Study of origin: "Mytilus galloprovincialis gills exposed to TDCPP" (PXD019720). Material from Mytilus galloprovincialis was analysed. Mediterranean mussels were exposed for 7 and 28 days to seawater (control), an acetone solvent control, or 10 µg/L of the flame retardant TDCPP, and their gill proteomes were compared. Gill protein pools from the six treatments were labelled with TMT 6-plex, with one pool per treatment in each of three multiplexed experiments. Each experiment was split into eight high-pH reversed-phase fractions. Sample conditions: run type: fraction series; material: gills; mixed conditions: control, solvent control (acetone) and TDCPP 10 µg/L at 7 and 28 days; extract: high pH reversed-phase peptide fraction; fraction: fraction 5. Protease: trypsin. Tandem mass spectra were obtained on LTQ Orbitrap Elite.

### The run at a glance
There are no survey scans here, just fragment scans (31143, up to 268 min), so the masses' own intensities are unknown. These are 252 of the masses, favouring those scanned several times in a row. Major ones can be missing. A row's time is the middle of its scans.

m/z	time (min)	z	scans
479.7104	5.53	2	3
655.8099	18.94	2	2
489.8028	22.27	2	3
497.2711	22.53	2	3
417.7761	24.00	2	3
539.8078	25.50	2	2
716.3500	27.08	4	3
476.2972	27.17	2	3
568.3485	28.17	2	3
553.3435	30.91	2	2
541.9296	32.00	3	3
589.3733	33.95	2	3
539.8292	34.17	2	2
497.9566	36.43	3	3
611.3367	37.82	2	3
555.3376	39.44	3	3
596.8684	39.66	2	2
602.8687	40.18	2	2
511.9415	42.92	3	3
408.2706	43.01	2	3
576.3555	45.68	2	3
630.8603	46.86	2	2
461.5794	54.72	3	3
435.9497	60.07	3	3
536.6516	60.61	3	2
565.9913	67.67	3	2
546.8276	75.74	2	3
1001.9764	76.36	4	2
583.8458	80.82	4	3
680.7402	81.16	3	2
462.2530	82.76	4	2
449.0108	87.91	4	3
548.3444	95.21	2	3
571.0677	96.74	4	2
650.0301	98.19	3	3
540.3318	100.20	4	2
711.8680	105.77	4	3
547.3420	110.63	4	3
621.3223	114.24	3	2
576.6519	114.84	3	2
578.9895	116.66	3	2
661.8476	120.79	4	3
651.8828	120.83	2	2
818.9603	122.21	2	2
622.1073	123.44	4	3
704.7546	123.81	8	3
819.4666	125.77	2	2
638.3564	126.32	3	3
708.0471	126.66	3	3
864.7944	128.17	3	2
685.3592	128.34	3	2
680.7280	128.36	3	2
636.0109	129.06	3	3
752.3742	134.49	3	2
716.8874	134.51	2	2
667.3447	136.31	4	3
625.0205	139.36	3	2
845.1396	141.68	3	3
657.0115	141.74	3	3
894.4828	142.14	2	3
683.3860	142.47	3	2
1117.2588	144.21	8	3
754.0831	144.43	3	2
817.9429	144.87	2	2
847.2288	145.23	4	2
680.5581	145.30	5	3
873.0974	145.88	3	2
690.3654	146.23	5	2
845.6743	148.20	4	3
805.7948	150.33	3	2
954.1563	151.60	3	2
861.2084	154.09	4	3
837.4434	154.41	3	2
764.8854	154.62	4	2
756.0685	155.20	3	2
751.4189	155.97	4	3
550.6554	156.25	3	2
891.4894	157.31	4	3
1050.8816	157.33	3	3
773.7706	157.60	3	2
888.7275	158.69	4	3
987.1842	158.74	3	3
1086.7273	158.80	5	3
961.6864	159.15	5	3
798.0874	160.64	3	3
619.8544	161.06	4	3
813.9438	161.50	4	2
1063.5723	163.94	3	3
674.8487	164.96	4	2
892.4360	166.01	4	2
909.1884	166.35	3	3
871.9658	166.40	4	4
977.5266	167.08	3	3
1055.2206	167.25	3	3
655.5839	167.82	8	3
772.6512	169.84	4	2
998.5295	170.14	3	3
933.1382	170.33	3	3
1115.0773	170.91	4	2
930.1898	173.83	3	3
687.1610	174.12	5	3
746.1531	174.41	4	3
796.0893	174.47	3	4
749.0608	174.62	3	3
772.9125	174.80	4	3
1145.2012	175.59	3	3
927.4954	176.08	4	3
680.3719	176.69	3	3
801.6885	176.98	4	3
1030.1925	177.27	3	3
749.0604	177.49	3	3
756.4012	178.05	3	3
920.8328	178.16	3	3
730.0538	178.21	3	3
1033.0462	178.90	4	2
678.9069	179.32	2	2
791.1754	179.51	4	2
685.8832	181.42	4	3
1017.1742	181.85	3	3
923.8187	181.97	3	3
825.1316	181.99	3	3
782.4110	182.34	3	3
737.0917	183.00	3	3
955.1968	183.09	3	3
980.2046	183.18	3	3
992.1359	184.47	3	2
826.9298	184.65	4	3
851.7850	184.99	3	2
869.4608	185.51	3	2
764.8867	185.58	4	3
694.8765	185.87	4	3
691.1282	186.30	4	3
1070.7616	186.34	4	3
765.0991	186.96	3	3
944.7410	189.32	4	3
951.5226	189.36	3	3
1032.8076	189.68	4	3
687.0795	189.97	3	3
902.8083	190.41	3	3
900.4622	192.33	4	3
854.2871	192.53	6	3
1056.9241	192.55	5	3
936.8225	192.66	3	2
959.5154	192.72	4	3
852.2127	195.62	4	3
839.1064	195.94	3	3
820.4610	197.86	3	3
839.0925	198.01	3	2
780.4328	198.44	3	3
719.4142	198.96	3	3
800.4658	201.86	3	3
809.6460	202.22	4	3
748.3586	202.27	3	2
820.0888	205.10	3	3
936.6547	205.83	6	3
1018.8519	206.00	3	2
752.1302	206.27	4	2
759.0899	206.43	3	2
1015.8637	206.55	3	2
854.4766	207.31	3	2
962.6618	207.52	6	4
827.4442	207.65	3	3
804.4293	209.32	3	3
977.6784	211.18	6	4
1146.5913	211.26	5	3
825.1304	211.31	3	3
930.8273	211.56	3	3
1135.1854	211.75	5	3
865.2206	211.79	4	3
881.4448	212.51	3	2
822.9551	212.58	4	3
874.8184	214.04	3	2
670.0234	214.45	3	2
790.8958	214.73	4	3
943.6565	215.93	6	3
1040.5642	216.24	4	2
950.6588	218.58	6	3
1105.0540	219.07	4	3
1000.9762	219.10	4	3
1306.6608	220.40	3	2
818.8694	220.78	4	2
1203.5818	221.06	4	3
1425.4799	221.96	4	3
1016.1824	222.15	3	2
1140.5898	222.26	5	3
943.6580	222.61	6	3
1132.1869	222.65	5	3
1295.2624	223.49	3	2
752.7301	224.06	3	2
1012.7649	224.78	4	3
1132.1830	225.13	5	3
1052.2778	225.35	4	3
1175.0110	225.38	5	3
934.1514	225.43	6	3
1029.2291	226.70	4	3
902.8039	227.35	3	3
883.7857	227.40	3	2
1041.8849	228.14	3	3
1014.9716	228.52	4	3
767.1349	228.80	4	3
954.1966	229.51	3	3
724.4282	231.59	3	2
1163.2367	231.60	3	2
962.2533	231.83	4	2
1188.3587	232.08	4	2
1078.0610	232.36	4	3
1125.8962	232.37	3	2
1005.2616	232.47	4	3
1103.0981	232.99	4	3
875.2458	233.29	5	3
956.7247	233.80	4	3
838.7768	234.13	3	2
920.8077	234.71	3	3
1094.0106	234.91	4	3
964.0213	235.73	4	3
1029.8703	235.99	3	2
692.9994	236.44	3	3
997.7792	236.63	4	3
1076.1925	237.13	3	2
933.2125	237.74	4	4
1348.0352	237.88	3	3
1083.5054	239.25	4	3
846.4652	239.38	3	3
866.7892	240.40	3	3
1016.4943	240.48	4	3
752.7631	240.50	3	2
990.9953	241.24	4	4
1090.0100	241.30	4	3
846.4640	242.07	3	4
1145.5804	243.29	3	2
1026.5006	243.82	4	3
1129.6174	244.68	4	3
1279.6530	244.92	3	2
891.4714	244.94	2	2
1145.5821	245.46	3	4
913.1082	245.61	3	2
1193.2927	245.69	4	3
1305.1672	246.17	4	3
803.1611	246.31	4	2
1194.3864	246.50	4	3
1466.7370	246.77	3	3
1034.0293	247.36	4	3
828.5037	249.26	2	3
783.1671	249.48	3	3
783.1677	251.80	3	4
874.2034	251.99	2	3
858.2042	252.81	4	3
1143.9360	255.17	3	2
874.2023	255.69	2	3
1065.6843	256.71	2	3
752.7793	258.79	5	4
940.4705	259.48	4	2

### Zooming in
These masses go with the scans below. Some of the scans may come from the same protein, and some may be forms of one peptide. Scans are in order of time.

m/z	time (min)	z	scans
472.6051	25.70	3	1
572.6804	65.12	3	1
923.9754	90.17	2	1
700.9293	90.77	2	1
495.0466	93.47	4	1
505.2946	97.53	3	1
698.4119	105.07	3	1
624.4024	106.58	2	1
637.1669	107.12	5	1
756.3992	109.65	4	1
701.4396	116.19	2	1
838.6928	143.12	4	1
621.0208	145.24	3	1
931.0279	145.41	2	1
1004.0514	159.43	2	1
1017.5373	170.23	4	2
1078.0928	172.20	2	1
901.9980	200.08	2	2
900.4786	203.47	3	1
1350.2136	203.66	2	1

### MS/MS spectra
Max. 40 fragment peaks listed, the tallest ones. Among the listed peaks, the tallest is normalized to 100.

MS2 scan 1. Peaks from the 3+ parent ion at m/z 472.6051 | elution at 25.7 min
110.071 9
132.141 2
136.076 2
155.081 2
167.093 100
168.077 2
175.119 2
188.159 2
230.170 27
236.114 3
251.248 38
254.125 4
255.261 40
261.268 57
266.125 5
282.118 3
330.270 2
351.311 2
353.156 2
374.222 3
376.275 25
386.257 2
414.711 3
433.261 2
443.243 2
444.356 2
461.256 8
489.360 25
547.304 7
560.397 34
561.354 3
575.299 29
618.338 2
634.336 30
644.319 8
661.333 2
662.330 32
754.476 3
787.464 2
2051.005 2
Candidate: [TMT6plex]-GSSNSH[Carbamidomethyl]AIK[TMT6plex], 90%
Protein: Small subunit ribosomal protein S5e (MGAL_10B090487, A0A8B6CES0)
Ions assigned:
376.28 y1
489.36 y2
560.40 y3
754.48 y4
374.22 b2
461.26 b3
575.30 b4
662.33 b5
443.24 b3-H2O
644.32 b5-H2O
433.26 a3
547.30 a4
634.34 a5
353.16 SH[Carbamidomethyl]A internal
110.07 Imm-H
230.17 whole tag

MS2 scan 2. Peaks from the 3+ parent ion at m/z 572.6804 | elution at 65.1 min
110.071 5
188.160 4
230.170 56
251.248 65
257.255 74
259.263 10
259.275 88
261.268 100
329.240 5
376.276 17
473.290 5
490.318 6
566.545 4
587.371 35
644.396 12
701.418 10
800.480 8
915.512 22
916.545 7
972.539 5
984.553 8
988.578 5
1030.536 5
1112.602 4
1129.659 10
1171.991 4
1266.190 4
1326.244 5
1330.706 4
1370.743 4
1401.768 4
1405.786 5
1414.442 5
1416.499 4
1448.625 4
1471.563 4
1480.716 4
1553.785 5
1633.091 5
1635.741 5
Candidate: [TMT6plex]-VK[TMT6plex]N[Deamidated]DVNPNK[TMT6plex], 99%
Protein: Calponin-homology (CH) domain-containing protein (MGAL_10B092334B, A0A8B6CDM1)
Ions assigned:
376.28 y1
490.32 y2
587.37 y3
701.42 y4
800.48 y5
915.51 y6
1030.54 y7
329.24 b1
916.55 b4
1129.66 b6
473.29 y2-NH3
230.17 whole tag

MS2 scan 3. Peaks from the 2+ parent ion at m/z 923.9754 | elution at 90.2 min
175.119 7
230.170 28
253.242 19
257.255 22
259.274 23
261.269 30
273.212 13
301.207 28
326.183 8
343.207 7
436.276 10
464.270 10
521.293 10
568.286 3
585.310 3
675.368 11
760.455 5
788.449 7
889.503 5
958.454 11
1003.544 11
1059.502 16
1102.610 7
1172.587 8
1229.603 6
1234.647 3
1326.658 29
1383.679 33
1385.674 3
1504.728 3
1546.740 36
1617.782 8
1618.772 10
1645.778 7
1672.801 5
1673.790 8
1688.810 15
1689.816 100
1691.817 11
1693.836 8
Candidate: [TMT6plex]-AYGPGLTGGVC[Carbamidomethyl]NQPAR, 99%
Protein: Calponin-homology (CH) domain-containing protein (MGAL_10B092334B, A0A8B6CDM1)
Ions assigned:
175.12 y1
343.21 y3
585.31 y5
958.45 y9
1059.50 y10
1172.59 y11
1229.60 y12
1326.66 y13
1383.68 y14
1546.74 y15
301.21 b1
464.27 b2
521.29 b3
675.37 b5
788.45 b6
889.50 b7
1003.54 b9
1102.61 b10
1504.73 b13
326.18 y3-NH3
568.29 y5-NH3
273.21 a1
436.28 a2
760.46 a6
230.17 whole tag

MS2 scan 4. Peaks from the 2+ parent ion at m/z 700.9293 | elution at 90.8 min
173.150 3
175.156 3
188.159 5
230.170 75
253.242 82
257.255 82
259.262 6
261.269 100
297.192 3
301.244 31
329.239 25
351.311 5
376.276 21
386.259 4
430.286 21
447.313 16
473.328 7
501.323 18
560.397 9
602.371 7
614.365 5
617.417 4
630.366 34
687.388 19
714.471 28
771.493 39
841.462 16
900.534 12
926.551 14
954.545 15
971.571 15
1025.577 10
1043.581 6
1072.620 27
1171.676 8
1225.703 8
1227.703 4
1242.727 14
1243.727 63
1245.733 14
Candidate: [TMT6plex]-VTAEGPGLAK[TMT6plex], 99%
Protein: Calponin-homology (CH) domain-containing protein (MGAL_10B092334B, A0A8B6CDM1)
Ions assigned:
376.28 y1
447.31 y2
560.40 y3
617.42 y4
714.47 y5
771.49 y6
900.53 y7
971.57 y8
1072.62 y9
329.24 b1
430.29 b2
501.32 b3
630.37 b4
687.39 b5
841.46 b7
954.55 b8
1025.58 b9
301.24 a1
473.33 a3
602.37 a4
926.55 a8
230.17 whole tag

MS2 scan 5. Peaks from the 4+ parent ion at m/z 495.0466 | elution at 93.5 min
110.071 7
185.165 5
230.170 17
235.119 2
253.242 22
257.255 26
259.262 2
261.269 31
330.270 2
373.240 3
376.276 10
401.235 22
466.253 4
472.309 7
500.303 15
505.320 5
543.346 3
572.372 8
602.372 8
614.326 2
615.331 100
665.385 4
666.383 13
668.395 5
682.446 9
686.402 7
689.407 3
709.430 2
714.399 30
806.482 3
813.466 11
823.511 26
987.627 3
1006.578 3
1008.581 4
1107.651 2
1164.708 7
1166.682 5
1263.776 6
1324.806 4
Candidate: [TMT6plex]-GNVDVVILDPHGRK[TMT6plex], 99%
Protein: Calponin-homology (CH) domain-containing protein (MGAL_10B092334B, A0A8B6CDM1)
Ions assigned:
376.28 y1
823.51 y5
1164.71 y8
1263.78 y9
401.24 b2
500.30 b3
615.33 b4
714.40 b5
813.47 b6
572.37 y3-NH3
709.43 y4-NH3
806.48 y5-NH3
373.24 a2
472.31 a3
686.40 a5
235.12 PH internal
110.07 Imm-H
230.17 whole tag

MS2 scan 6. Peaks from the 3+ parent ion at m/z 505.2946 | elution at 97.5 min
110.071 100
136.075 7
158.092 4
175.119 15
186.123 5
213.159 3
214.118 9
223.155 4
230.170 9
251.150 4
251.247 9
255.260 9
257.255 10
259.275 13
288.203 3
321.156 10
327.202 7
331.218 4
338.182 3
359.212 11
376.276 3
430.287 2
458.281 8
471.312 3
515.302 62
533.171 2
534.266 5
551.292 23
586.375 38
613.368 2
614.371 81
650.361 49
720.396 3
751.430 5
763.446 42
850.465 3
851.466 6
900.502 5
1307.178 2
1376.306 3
Candidate: [TMT6plex]-EVGVHLVNVYR, 99%
Protein: Calponin-homology (CH) domain-containing protein (MGAL_10B092334B, A0A8B6CDM1)
Ions assigned:
175.12 y1
338.18 y2
551.29 y4
650.36 y5
763.45 y6
900.50 y7
359.21 b1
458.28 b2
515.30 b3
614.37 b4
751.43 b5
158.09 y1-NH3
321.16 y2-NH3
534.27 y4-NH3
331.22 a1
430.29 a2
586.38 a4
186.12 VN-CO internal
213.16 LV internal
214.12 VN internal
223.16 HL-CO internal
251.15 HL internal
327.20 LVN internal
110.07 Imm-H
136.08 Imm-Y
230.17 whole tag

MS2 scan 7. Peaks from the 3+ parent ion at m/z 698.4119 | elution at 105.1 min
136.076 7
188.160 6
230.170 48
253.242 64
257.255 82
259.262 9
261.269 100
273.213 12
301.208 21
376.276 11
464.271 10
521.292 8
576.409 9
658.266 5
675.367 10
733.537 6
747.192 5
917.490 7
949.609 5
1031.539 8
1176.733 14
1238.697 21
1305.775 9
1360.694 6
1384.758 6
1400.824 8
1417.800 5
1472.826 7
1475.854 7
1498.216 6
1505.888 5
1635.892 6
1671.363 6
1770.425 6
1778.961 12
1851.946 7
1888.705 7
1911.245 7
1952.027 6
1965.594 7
Candidate: [TMT6plex]-AYGPGLEGGITDK[TMT6plex]K[TMT6plex], 99%
Protein: Calponin-homology (CH) domain-containing protein (MGAL_10B092334B, A0A8B6CDM1)
Ions assigned:
376.28 y1
733.54 y2
949.61 y4
1176.73 y7
1305.78 y8
301.21 b1
464.27 b2
521.29 b3
675.37 b5
917.49 b7
1031.54 b9
1360.69 b12
273.21 a1
136.08 Imm-Y
230.17 whole tag

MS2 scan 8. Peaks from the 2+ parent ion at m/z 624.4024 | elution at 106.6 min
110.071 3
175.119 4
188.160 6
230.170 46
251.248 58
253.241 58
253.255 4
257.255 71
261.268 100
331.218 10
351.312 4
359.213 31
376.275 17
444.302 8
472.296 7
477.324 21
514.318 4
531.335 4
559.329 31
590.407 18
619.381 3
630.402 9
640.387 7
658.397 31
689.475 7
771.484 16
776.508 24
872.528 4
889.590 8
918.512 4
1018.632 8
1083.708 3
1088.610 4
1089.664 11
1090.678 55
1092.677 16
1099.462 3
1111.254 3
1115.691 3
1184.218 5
Candidate: [TMT6plex]-EISVITK[TMT6plex], 99%
Protein: Calponin-homology (CH) domain-containing protein (MGAL_10B092334B, A0A8B6CDM1)
Ions assigned:
376.28 y1
477.32 y2
590.41 y3
689.48 y4
776.51 y5
889.59 y6
359.21 b1
472.30 b2
559.33 b3
658.40 b4
771.48 b5
872.53 b6
640.39 b4-H2O
331.22 a1
444.30 a2
531.34 a3
630.40 a4
230.17 whole tag

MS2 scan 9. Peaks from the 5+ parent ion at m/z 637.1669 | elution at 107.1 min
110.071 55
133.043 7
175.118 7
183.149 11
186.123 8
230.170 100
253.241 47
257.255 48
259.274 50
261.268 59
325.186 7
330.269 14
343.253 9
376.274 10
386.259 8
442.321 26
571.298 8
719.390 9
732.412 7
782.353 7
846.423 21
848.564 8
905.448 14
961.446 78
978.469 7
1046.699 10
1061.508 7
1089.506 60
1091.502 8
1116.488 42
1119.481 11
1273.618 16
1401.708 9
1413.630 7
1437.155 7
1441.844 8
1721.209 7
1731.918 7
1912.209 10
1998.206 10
Candidate: [TMT6plex]-IVC[Carbamidomethyl]EDDQHK[TMT6plex]PINVEVVDK[TMT6plex]K[TMT6plex], 90%
Protein: Calponin-homology (CH) domain-containing protein (MGAL_10B092334B, A0A8B6CDM1)
Ions assigned:
376.27 y1
848.56 y3
1046.70 y5
343.25 b1
442.32 b2
846.42 b5
961.45 b6
1089.51 b7
1061.51 a7
325.19 PIN internal
110.07 Imm-H
133.04 Imm-C(cam)
230.17 whole tag

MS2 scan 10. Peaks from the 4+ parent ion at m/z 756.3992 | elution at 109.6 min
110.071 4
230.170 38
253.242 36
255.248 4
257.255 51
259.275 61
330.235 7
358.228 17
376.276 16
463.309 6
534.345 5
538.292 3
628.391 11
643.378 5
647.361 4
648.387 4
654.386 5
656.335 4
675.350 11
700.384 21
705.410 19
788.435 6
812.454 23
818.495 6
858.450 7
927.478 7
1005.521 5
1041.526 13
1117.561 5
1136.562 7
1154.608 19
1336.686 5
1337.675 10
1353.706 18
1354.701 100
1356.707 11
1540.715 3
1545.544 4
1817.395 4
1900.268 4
Candidate: [TMT6plex]-NGHHIQNSPFQITVGESELGNASK[TMT6plex], 90%
Protein: Calponin-homology (CH) domain-containing protein (MGAL_10B092334B, A0A8B6CDM1)
Ions assigned:
376.28 y1
463.31 y2
534.35 y3
648.39 y4
705.41 y5
818.50 y6
538.29 b3
675.35 b4
788.44 b5
1117.56 b8
647.36 a4
110.07 Imm-H
230.17 whole tag

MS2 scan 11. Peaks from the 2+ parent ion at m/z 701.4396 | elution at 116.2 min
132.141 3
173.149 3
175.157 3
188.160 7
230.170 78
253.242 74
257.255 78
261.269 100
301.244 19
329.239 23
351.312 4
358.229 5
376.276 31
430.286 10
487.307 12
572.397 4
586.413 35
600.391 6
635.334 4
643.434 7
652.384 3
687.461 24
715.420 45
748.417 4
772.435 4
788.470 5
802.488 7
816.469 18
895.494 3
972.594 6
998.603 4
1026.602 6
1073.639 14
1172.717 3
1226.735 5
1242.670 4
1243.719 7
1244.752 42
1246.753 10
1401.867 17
Candidate: [TMT6plex]-VTGLDTPIK[TMT6plex], 99%
Protein: Calponin-homology (CH) domain-containing protein (MGAL_10B092334B, A0A8B6CDM1)
Ions assigned:
376.28 y1
586.41 y3
687.46 y4
802.49 y5
972.59 y7
1073.64 y8
329.24 b1
430.29 b2
487.31 b3
600.39 b4
715.42 b5
816.47 b6
1026.60 b8
301.24 a1
572.40 a4
788.47 a6
998.60 a8
1401.87 precursor
230.17 whole tag

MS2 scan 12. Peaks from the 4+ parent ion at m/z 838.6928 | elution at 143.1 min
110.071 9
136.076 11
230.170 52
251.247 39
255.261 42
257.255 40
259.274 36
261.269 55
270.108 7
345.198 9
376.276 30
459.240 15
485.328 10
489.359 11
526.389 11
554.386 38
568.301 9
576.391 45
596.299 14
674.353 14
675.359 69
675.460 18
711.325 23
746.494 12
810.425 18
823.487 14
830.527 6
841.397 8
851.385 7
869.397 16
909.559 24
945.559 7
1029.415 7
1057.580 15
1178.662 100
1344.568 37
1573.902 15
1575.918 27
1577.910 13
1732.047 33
Candidate: [TMT6plex]-DNHDGTC[Carbamidomethyl]TVDYLPVK[TMT6plex]PGDYAVSIK[TMT6plex], 99%
Protein: Calponin-homology (CH) domain-containing protein (MGAL_10B092334B, A0A8B6CDM1)
Ions assigned:
376.28 y1
489.36 y2
576.39 y3
675.46 y4
746.49 y5
909.56 y6
1178.66 y9
1732.05 y12
345.20 b1
459.24 b2
596.30 b3
711.33 b4
869.40 b6
1344.57 b10
851.39 b6-H2O
568.30 a3
841.40 a6
270.11 PGD internal
554.39 PVK[TMT6plex] internal
823.49 PVK[TMT6plex]PGD internal
110.07 Imm-H
136.08 Imm-Y
230.17 whole tag

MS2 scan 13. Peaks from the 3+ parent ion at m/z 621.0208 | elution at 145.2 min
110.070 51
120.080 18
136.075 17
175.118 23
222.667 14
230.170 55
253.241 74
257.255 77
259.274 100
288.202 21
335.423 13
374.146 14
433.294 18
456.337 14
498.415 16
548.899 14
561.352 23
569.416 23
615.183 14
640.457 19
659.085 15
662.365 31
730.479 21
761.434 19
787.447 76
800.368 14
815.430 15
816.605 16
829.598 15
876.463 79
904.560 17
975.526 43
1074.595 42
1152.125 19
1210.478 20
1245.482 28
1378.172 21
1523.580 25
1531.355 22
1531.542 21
Candidate: [TMT6plex]-SPFTVDVVPEGAGK[TMT6plex], 98%
Protein: Calponin-homology (CH) domain-containing protein (MGAL_10B092334B, A0A8B6CDM1)
Ions assigned:
433.29 y2
561.35 y4
787.45 y6
662.37 b4
761.43 b5
876.46 b6
975.53 b7
1074.60 b8
120.08 Imm-F
230.17 whole tag

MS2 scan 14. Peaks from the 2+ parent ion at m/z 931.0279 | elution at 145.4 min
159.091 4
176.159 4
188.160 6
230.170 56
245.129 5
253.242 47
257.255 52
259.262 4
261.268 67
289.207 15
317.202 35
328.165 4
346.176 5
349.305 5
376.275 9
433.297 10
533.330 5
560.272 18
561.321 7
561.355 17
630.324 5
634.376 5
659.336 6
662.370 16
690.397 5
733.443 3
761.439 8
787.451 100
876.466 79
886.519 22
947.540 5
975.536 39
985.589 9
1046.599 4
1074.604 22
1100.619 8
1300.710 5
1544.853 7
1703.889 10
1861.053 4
Same neutral mass as scan 13, at another charge and at about the same time. Recurring here: scan 13's b4, b5, b6, b7, b8, y2, y4 and y6.
Candidate: [TMT6plex]-SPFTVDVVPEGAGK[TMT6plex], 99%
Protein: Calponin-homology (CH) domain-containing protein (MGAL_10B092334B, A0A8B6CDM1)
Ions assigned:
376.28 y1
433.30 y2
561.36 y4
690.40 y5
787.45 y6
886.52 y7
985.59 y8
1100.62 y9
1544.85 y13
317.20 b1
561.32 b3
662.37 b4
761.44 b5
876.47 b6
975.54 b7
1074.60 b8
1300.71 b10
289.21 a1
533.33 a3
634.38 a4
733.44 a5
947.54 a7
1861.05 precursor
245.13 PF internal
328.17 PFT-H2O internal
346.18 PFT internal
560.27 PFTVD internal
659.34 PFTVDV internal
230.17 whole tag

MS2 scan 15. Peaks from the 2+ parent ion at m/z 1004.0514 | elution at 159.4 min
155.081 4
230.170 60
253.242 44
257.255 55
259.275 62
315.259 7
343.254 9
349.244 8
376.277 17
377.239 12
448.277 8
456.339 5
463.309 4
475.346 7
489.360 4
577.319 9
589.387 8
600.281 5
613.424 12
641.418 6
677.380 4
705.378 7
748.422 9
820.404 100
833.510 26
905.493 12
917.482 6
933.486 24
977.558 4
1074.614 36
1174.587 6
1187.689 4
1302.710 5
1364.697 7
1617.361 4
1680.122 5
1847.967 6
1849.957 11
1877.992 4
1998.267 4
Candidate: [TMT6plex]-FAEQDIPGSPFNVK[TMT6plex], 99%
Protein: Calponin-homology (CH) domain-containing protein (MGAL_10B092334B, A0A8B6CDM1)
Ions assigned:
376.28 y1
475.35 y2
589.39 y3
833.51 y5
977.56 y7
1074.61 y8
1187.69 y9
1302.71 y10
377.24 b1
448.28 b2
577.32 b3
705.38 b4
820.40 b5
933.49 b6
1174.59 b9
349.24 a1
677.38 a4
905.49 a6
155.08 PG internal
600.28 PGSPFN internal
230.17 whole tag

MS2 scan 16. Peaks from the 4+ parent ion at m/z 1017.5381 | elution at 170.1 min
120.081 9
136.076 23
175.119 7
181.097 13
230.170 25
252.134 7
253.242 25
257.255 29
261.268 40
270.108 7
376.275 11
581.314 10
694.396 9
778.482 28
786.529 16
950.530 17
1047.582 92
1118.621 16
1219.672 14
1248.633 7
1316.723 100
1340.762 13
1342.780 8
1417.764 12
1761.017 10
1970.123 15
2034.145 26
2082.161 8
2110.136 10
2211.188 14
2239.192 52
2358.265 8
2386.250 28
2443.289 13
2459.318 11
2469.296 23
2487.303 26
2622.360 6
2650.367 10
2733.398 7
Candidate: [TMT6plex]-VK[TMT6plex]LEC[Carbamidomethyl]AEK[TMT6plex]DEGYEFTYTPTAPGDYLITIR, 90%
Protein: Calponin-homology (CH) domain-containing protein (MGAL_10B092334B, A0A8B6CDM1)
Ions assigned:
175.12 y1
778.48 y6
950.53 y8
1047.58 y9
1118.62 y10
1219.67 y11
1316.72 y12
1417.76 y13
1761.02 b9
2110.14 b12
2239.19 b13
2386.25 b14
2487.30 b15
2650.37 b16
2469.30 b15-H2O
2733.40 b17-H2O
2082.16 a12
2211.19 a13
2358.27 a14
2459.32 a15
2622.36 a16
270.11 PGD internal
120.08 Imm-F
136.08 Imm-Y
230.17 whole tag

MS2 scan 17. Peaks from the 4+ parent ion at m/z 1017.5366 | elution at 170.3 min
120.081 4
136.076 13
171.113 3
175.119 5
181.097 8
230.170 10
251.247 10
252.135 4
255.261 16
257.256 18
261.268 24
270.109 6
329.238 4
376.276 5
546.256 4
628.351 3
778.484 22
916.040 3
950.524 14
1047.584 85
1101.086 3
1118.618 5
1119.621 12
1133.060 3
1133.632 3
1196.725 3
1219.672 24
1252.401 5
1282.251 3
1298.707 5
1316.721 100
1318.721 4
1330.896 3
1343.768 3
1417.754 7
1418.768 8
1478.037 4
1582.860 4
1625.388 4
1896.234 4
Same precursor as scan 16 and at about the same time. Recurring here: scan 16's y1, y6, y8, y9, y10, y11, y12 and y13.
Candidate: [TMT6plex]-VK[TMT6plex]LEC[Carbamidomethyl]AEK[TMT6plex]DEGYEFTYTPTAPGDYLITIR, 90%
Protein: Calponin-homology (CH) domain-containing protein (MGAL_10B092334B, A0A8B6CDM1)
Ions assigned:
175.12 y1
778.48 y6
950.52 y8
1047.58 y9
1118.62 y10
1219.67 y11
1316.72 y12
1417.75 y13
329.24 b1
1298.71 y12-H2O
270.11 PGD internal
546.26 PGDYL internal
120.08 Imm-F
136.08 Imm-Y
230.17 whole tag
1418.77 y13 iso1

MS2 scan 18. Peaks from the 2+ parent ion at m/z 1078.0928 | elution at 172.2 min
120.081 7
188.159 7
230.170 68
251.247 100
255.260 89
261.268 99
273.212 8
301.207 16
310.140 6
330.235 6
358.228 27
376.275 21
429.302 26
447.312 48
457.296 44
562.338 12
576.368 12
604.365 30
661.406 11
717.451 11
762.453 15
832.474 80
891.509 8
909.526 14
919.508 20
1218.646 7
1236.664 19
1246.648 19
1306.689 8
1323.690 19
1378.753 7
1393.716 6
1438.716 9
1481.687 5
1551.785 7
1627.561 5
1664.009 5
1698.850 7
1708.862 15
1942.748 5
Candidate: [TMT6plex]-AGVFLDSPTEFTVDAK[TMT6plex], 99%
Protein: Calponin-homology (CH) domain-containing protein (MGAL_10B092334B, A0A8B6CDM1)
Ions assigned:
376.28 y1
447.31 y2
562.34 y3
661.41 y4
762.45 y5
909.53 y6
1236.66 y9
1323.69 y10
1438.72 y11
301.21 b1
358.23 b2
457.30 b3
604.37 b4
717.45 b5
832.47 b6
919.51 b7
1246.65 b10
1393.72 b11
1708.86 b14
891.51 y6-H2O
1218.65 y9-H2O
273.21 a1
330.24 a2
429.30 a3
576.37 a4
120.08 Imm-F
230.17 whole tag

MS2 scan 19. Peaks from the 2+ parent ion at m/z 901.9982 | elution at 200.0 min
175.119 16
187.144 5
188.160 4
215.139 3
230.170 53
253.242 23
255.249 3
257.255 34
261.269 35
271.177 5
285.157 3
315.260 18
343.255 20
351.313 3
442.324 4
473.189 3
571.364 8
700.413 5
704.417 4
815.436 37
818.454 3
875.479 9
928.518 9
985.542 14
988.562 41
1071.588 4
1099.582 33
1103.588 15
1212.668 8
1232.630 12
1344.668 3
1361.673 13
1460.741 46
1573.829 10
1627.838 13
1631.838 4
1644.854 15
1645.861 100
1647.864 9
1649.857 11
Candidate: [TMT6plex]-IVEEDIGNLMATIR, 99%
Protein: Calponin-homology (CH) domain-containing protein (MGAL_10B092334B, A0A8B6CDM1)
Ions assigned:
175.12 y1
704.42 y6
818.45 y7
875.48 y8
988.56 y9
1103.59 y10
1232.63 y11
1361.67 y12
1460.74 y13
343.26 b1
442.32 b2
571.36 b3
700.41 b4
815.44 b5
928.52 b6
985.54 b7
1099.58 b8
1212.67 b9
271.18 y2-NH3
315.26 a1
1071.59 a8
187.14 TI-CO internal
215.14 TI internal
285.16 IGN internal
473.19 VEED internal
230.17 whole tag

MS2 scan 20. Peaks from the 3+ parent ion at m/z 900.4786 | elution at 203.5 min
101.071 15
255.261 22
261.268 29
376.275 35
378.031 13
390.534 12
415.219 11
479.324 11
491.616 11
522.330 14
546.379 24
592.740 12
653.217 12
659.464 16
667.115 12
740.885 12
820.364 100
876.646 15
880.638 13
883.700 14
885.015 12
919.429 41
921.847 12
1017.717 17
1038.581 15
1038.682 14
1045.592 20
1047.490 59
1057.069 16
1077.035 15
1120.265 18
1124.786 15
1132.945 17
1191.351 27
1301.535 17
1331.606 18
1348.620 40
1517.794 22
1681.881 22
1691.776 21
Candidate: [TMT6plex]-WSSDDVQVSDISLTDYIAVK[TMT6plex], 90%
Protein: Small subunit ribosomal protein S5e (MGAL_10B090487, A0A8B6CES0)
Ions assigned:
376.28 y1
546.38 y3
659.46 y4
820.36 b5
919.43 b6
1047.49 b7
1348.62 b10
415.22 VSDI internal
101.07 Imm-Q

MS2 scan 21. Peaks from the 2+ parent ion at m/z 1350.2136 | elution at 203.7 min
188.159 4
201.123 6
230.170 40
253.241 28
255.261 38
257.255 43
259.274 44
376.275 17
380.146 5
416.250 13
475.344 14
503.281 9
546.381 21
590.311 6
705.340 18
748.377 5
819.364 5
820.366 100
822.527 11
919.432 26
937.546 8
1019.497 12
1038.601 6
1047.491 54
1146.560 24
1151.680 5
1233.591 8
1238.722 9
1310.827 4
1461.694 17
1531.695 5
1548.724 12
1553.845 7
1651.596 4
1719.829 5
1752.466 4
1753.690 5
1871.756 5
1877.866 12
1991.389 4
The same neutral mass as scan 20, at another charge and at about the same time. Shared peaks include that scan's b5, b6, b7, y1 and y3.
Candidate: [TMT6plex]-WSSDDVQVSDISLTDYIAVK[TMT6plex], 99%
Protein: Small subunit ribosomal protein S5e (MGAL_10B090487, A0A8B6CES0)
Ions assigned:
376.28 y1
475.34 y2
546.38 y3
822.53 y5
937.55 y6
1038.60 y7
1151.68 y8
1238.72 y9
1553.85 y12
416.25 b1
503.28 b2
590.31 b3
705.34 b4
820.37 b5
919.43 b6
1047.49 b7
1146.56 b8
1233.59 b9
1461.69 b11
1548.72 b12
1531.70 b12-NH3
1019.50 a7
201.12 IS internal
380.15 TDY internal
230.17 whole tag

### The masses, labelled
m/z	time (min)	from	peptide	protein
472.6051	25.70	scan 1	[TMT6plex]-GSSNSH[Carbamidomethyl]AIK[TMT6plex]	Small subunit ribosomal protein S5e (A0A8B6CES0)
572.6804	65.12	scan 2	[TMT6plex]-VK[TMT6plex]N[Deamidated]DVNPNK[TMT6plex]	Calponin-homology (CH) domain-containing protein (A0A8B6CDM1)
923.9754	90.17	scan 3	[TMT6plex]-AYGPGLTGGVC[Carbamidomethyl]NQPAR	Calponin-homology (CH) domain-containing protein (A0A8B6CDM1)
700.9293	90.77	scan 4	[TMT6plex]-VTAEGPGLAK[TMT6plex]	Calponin-homology (CH) domain-containing protein (A0A8B6CDM1)
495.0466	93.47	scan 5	[TMT6plex]-GNVDVVILDPHGRK[TMT6plex]	Calponin-homology (CH) domain-containing protein (A0A8B6CDM1)
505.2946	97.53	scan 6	[TMT6plex]-EVGVHLVNVYR	Calponin-homology (CH) domain-containing protein (A0A8B6CDM1)
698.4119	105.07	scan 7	[TMT6plex]-AYGPGLEGGITDK[TMT6plex]K[TMT6plex]	Calponin-homology (CH) domain-containing protein (A0A8B6CDM1)
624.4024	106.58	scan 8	[TMT6plex]-EISVITK[TMT6plex]	Calponin-homology (CH) domain-containing protein (A0A8B6CDM1)
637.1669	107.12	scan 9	[TMT6plex]-IVC[Carbamidomethyl]EDDQHK[TMT6plex]PINVEVVDK[TMT6plex]K[TMT6plex]	Calponin-homology (CH) domain-containing protein (A0A8B6CDM1)
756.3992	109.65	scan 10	[TMT6plex]-NGHHIQNSPFQITVGESELGNASK[TMT6plex]	Calponin-homology (CH) domain-containing protein (A0A8B6CDM1)
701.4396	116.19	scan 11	[TMT6plex]-VTGLDTPIK[TMT6plex]	Calponin-homology (CH) domain-containing protein (A0A8B6CDM1)
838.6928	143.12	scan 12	[TMT6plex]-DNHDGTC[Carbamidomethyl]TVDYLPVK[TMT6plex]PGDYAVSIK[TMT6plex]	Calponin-homology (CH) domain-containing protein (A0A8B6CDM1)
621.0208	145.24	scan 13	[TMT6plex]-SPFTVDVVPEGAGK[TMT6plex]	Calponin-homology (CH) domain-containing protein (A0A8B6CDM1)
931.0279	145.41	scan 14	[TMT6plex]-SPFTVDVVPEGAGK[TMT6plex]	Calponin-homology (CH) domain-containing protein (A0A8B6CDM1)
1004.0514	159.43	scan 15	[TMT6plex]-FAEQDIPGSPFNVK[TMT6plex]	Calponin-homology (CH) domain-containing protein (A0A8B6CDM1)
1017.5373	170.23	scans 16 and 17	[TMT6plex]-VK[TMT6plex]LEC[Carbamidomethyl]AEK[TMT6plex]DEGYEFTYTPTAPGDYLITIR	Calponin-homology (CH) domain-containing protein (A0A8B6CDM1)
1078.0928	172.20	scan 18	[TMT6plex]-AGVFLDSPTEFTVDAK[TMT6plex]	Calponin-homology (CH) domain-containing protein (A0A8B6CDM1)
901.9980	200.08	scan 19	[TMT6plex]-IVEEDIGNLMATIR	Calponin-homology (CH) domain-containing protein (A0A8B6CDM1)
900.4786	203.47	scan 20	[TMT6plex]-WSSDDVQVSDISLTDYIAVK[TMT6plex]	Small subunit ribosomal protein S5e (A0A8B6CES0)
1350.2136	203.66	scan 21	[TMT6plex]-WSSDDVQVSDISLTDYIAVK[TMT6plex]	Small subunit ribosomal protein S5e (A0A8B6CES0)

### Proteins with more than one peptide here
- Scans 1, 20 and 21: 2 peptides of Small subunit ribosomal protein S5e (MGAL_10B090487, A0A8B6CES0). These scans cover residues 24-43 and 184-192 of its 205 residues.
- Scans 2, 3, 4, 5, 6, 7, 8, 9, 10, 11, 12, 13, 14, 15, 16, 17, 18 and 19: 16 peptides of Calponin-homology (CH) domain-containing protein (MGAL_10B092334B, A0A8B6CDM1). These scans cover residues 264-277, 437-452, 530-539, 564-582, 739-745, 820-828, 1278-1291, 1399-1414, 1491-1504, 1535-1581, 2086-2099, 2126-2160 and 2556-2584 of its 2730 residues.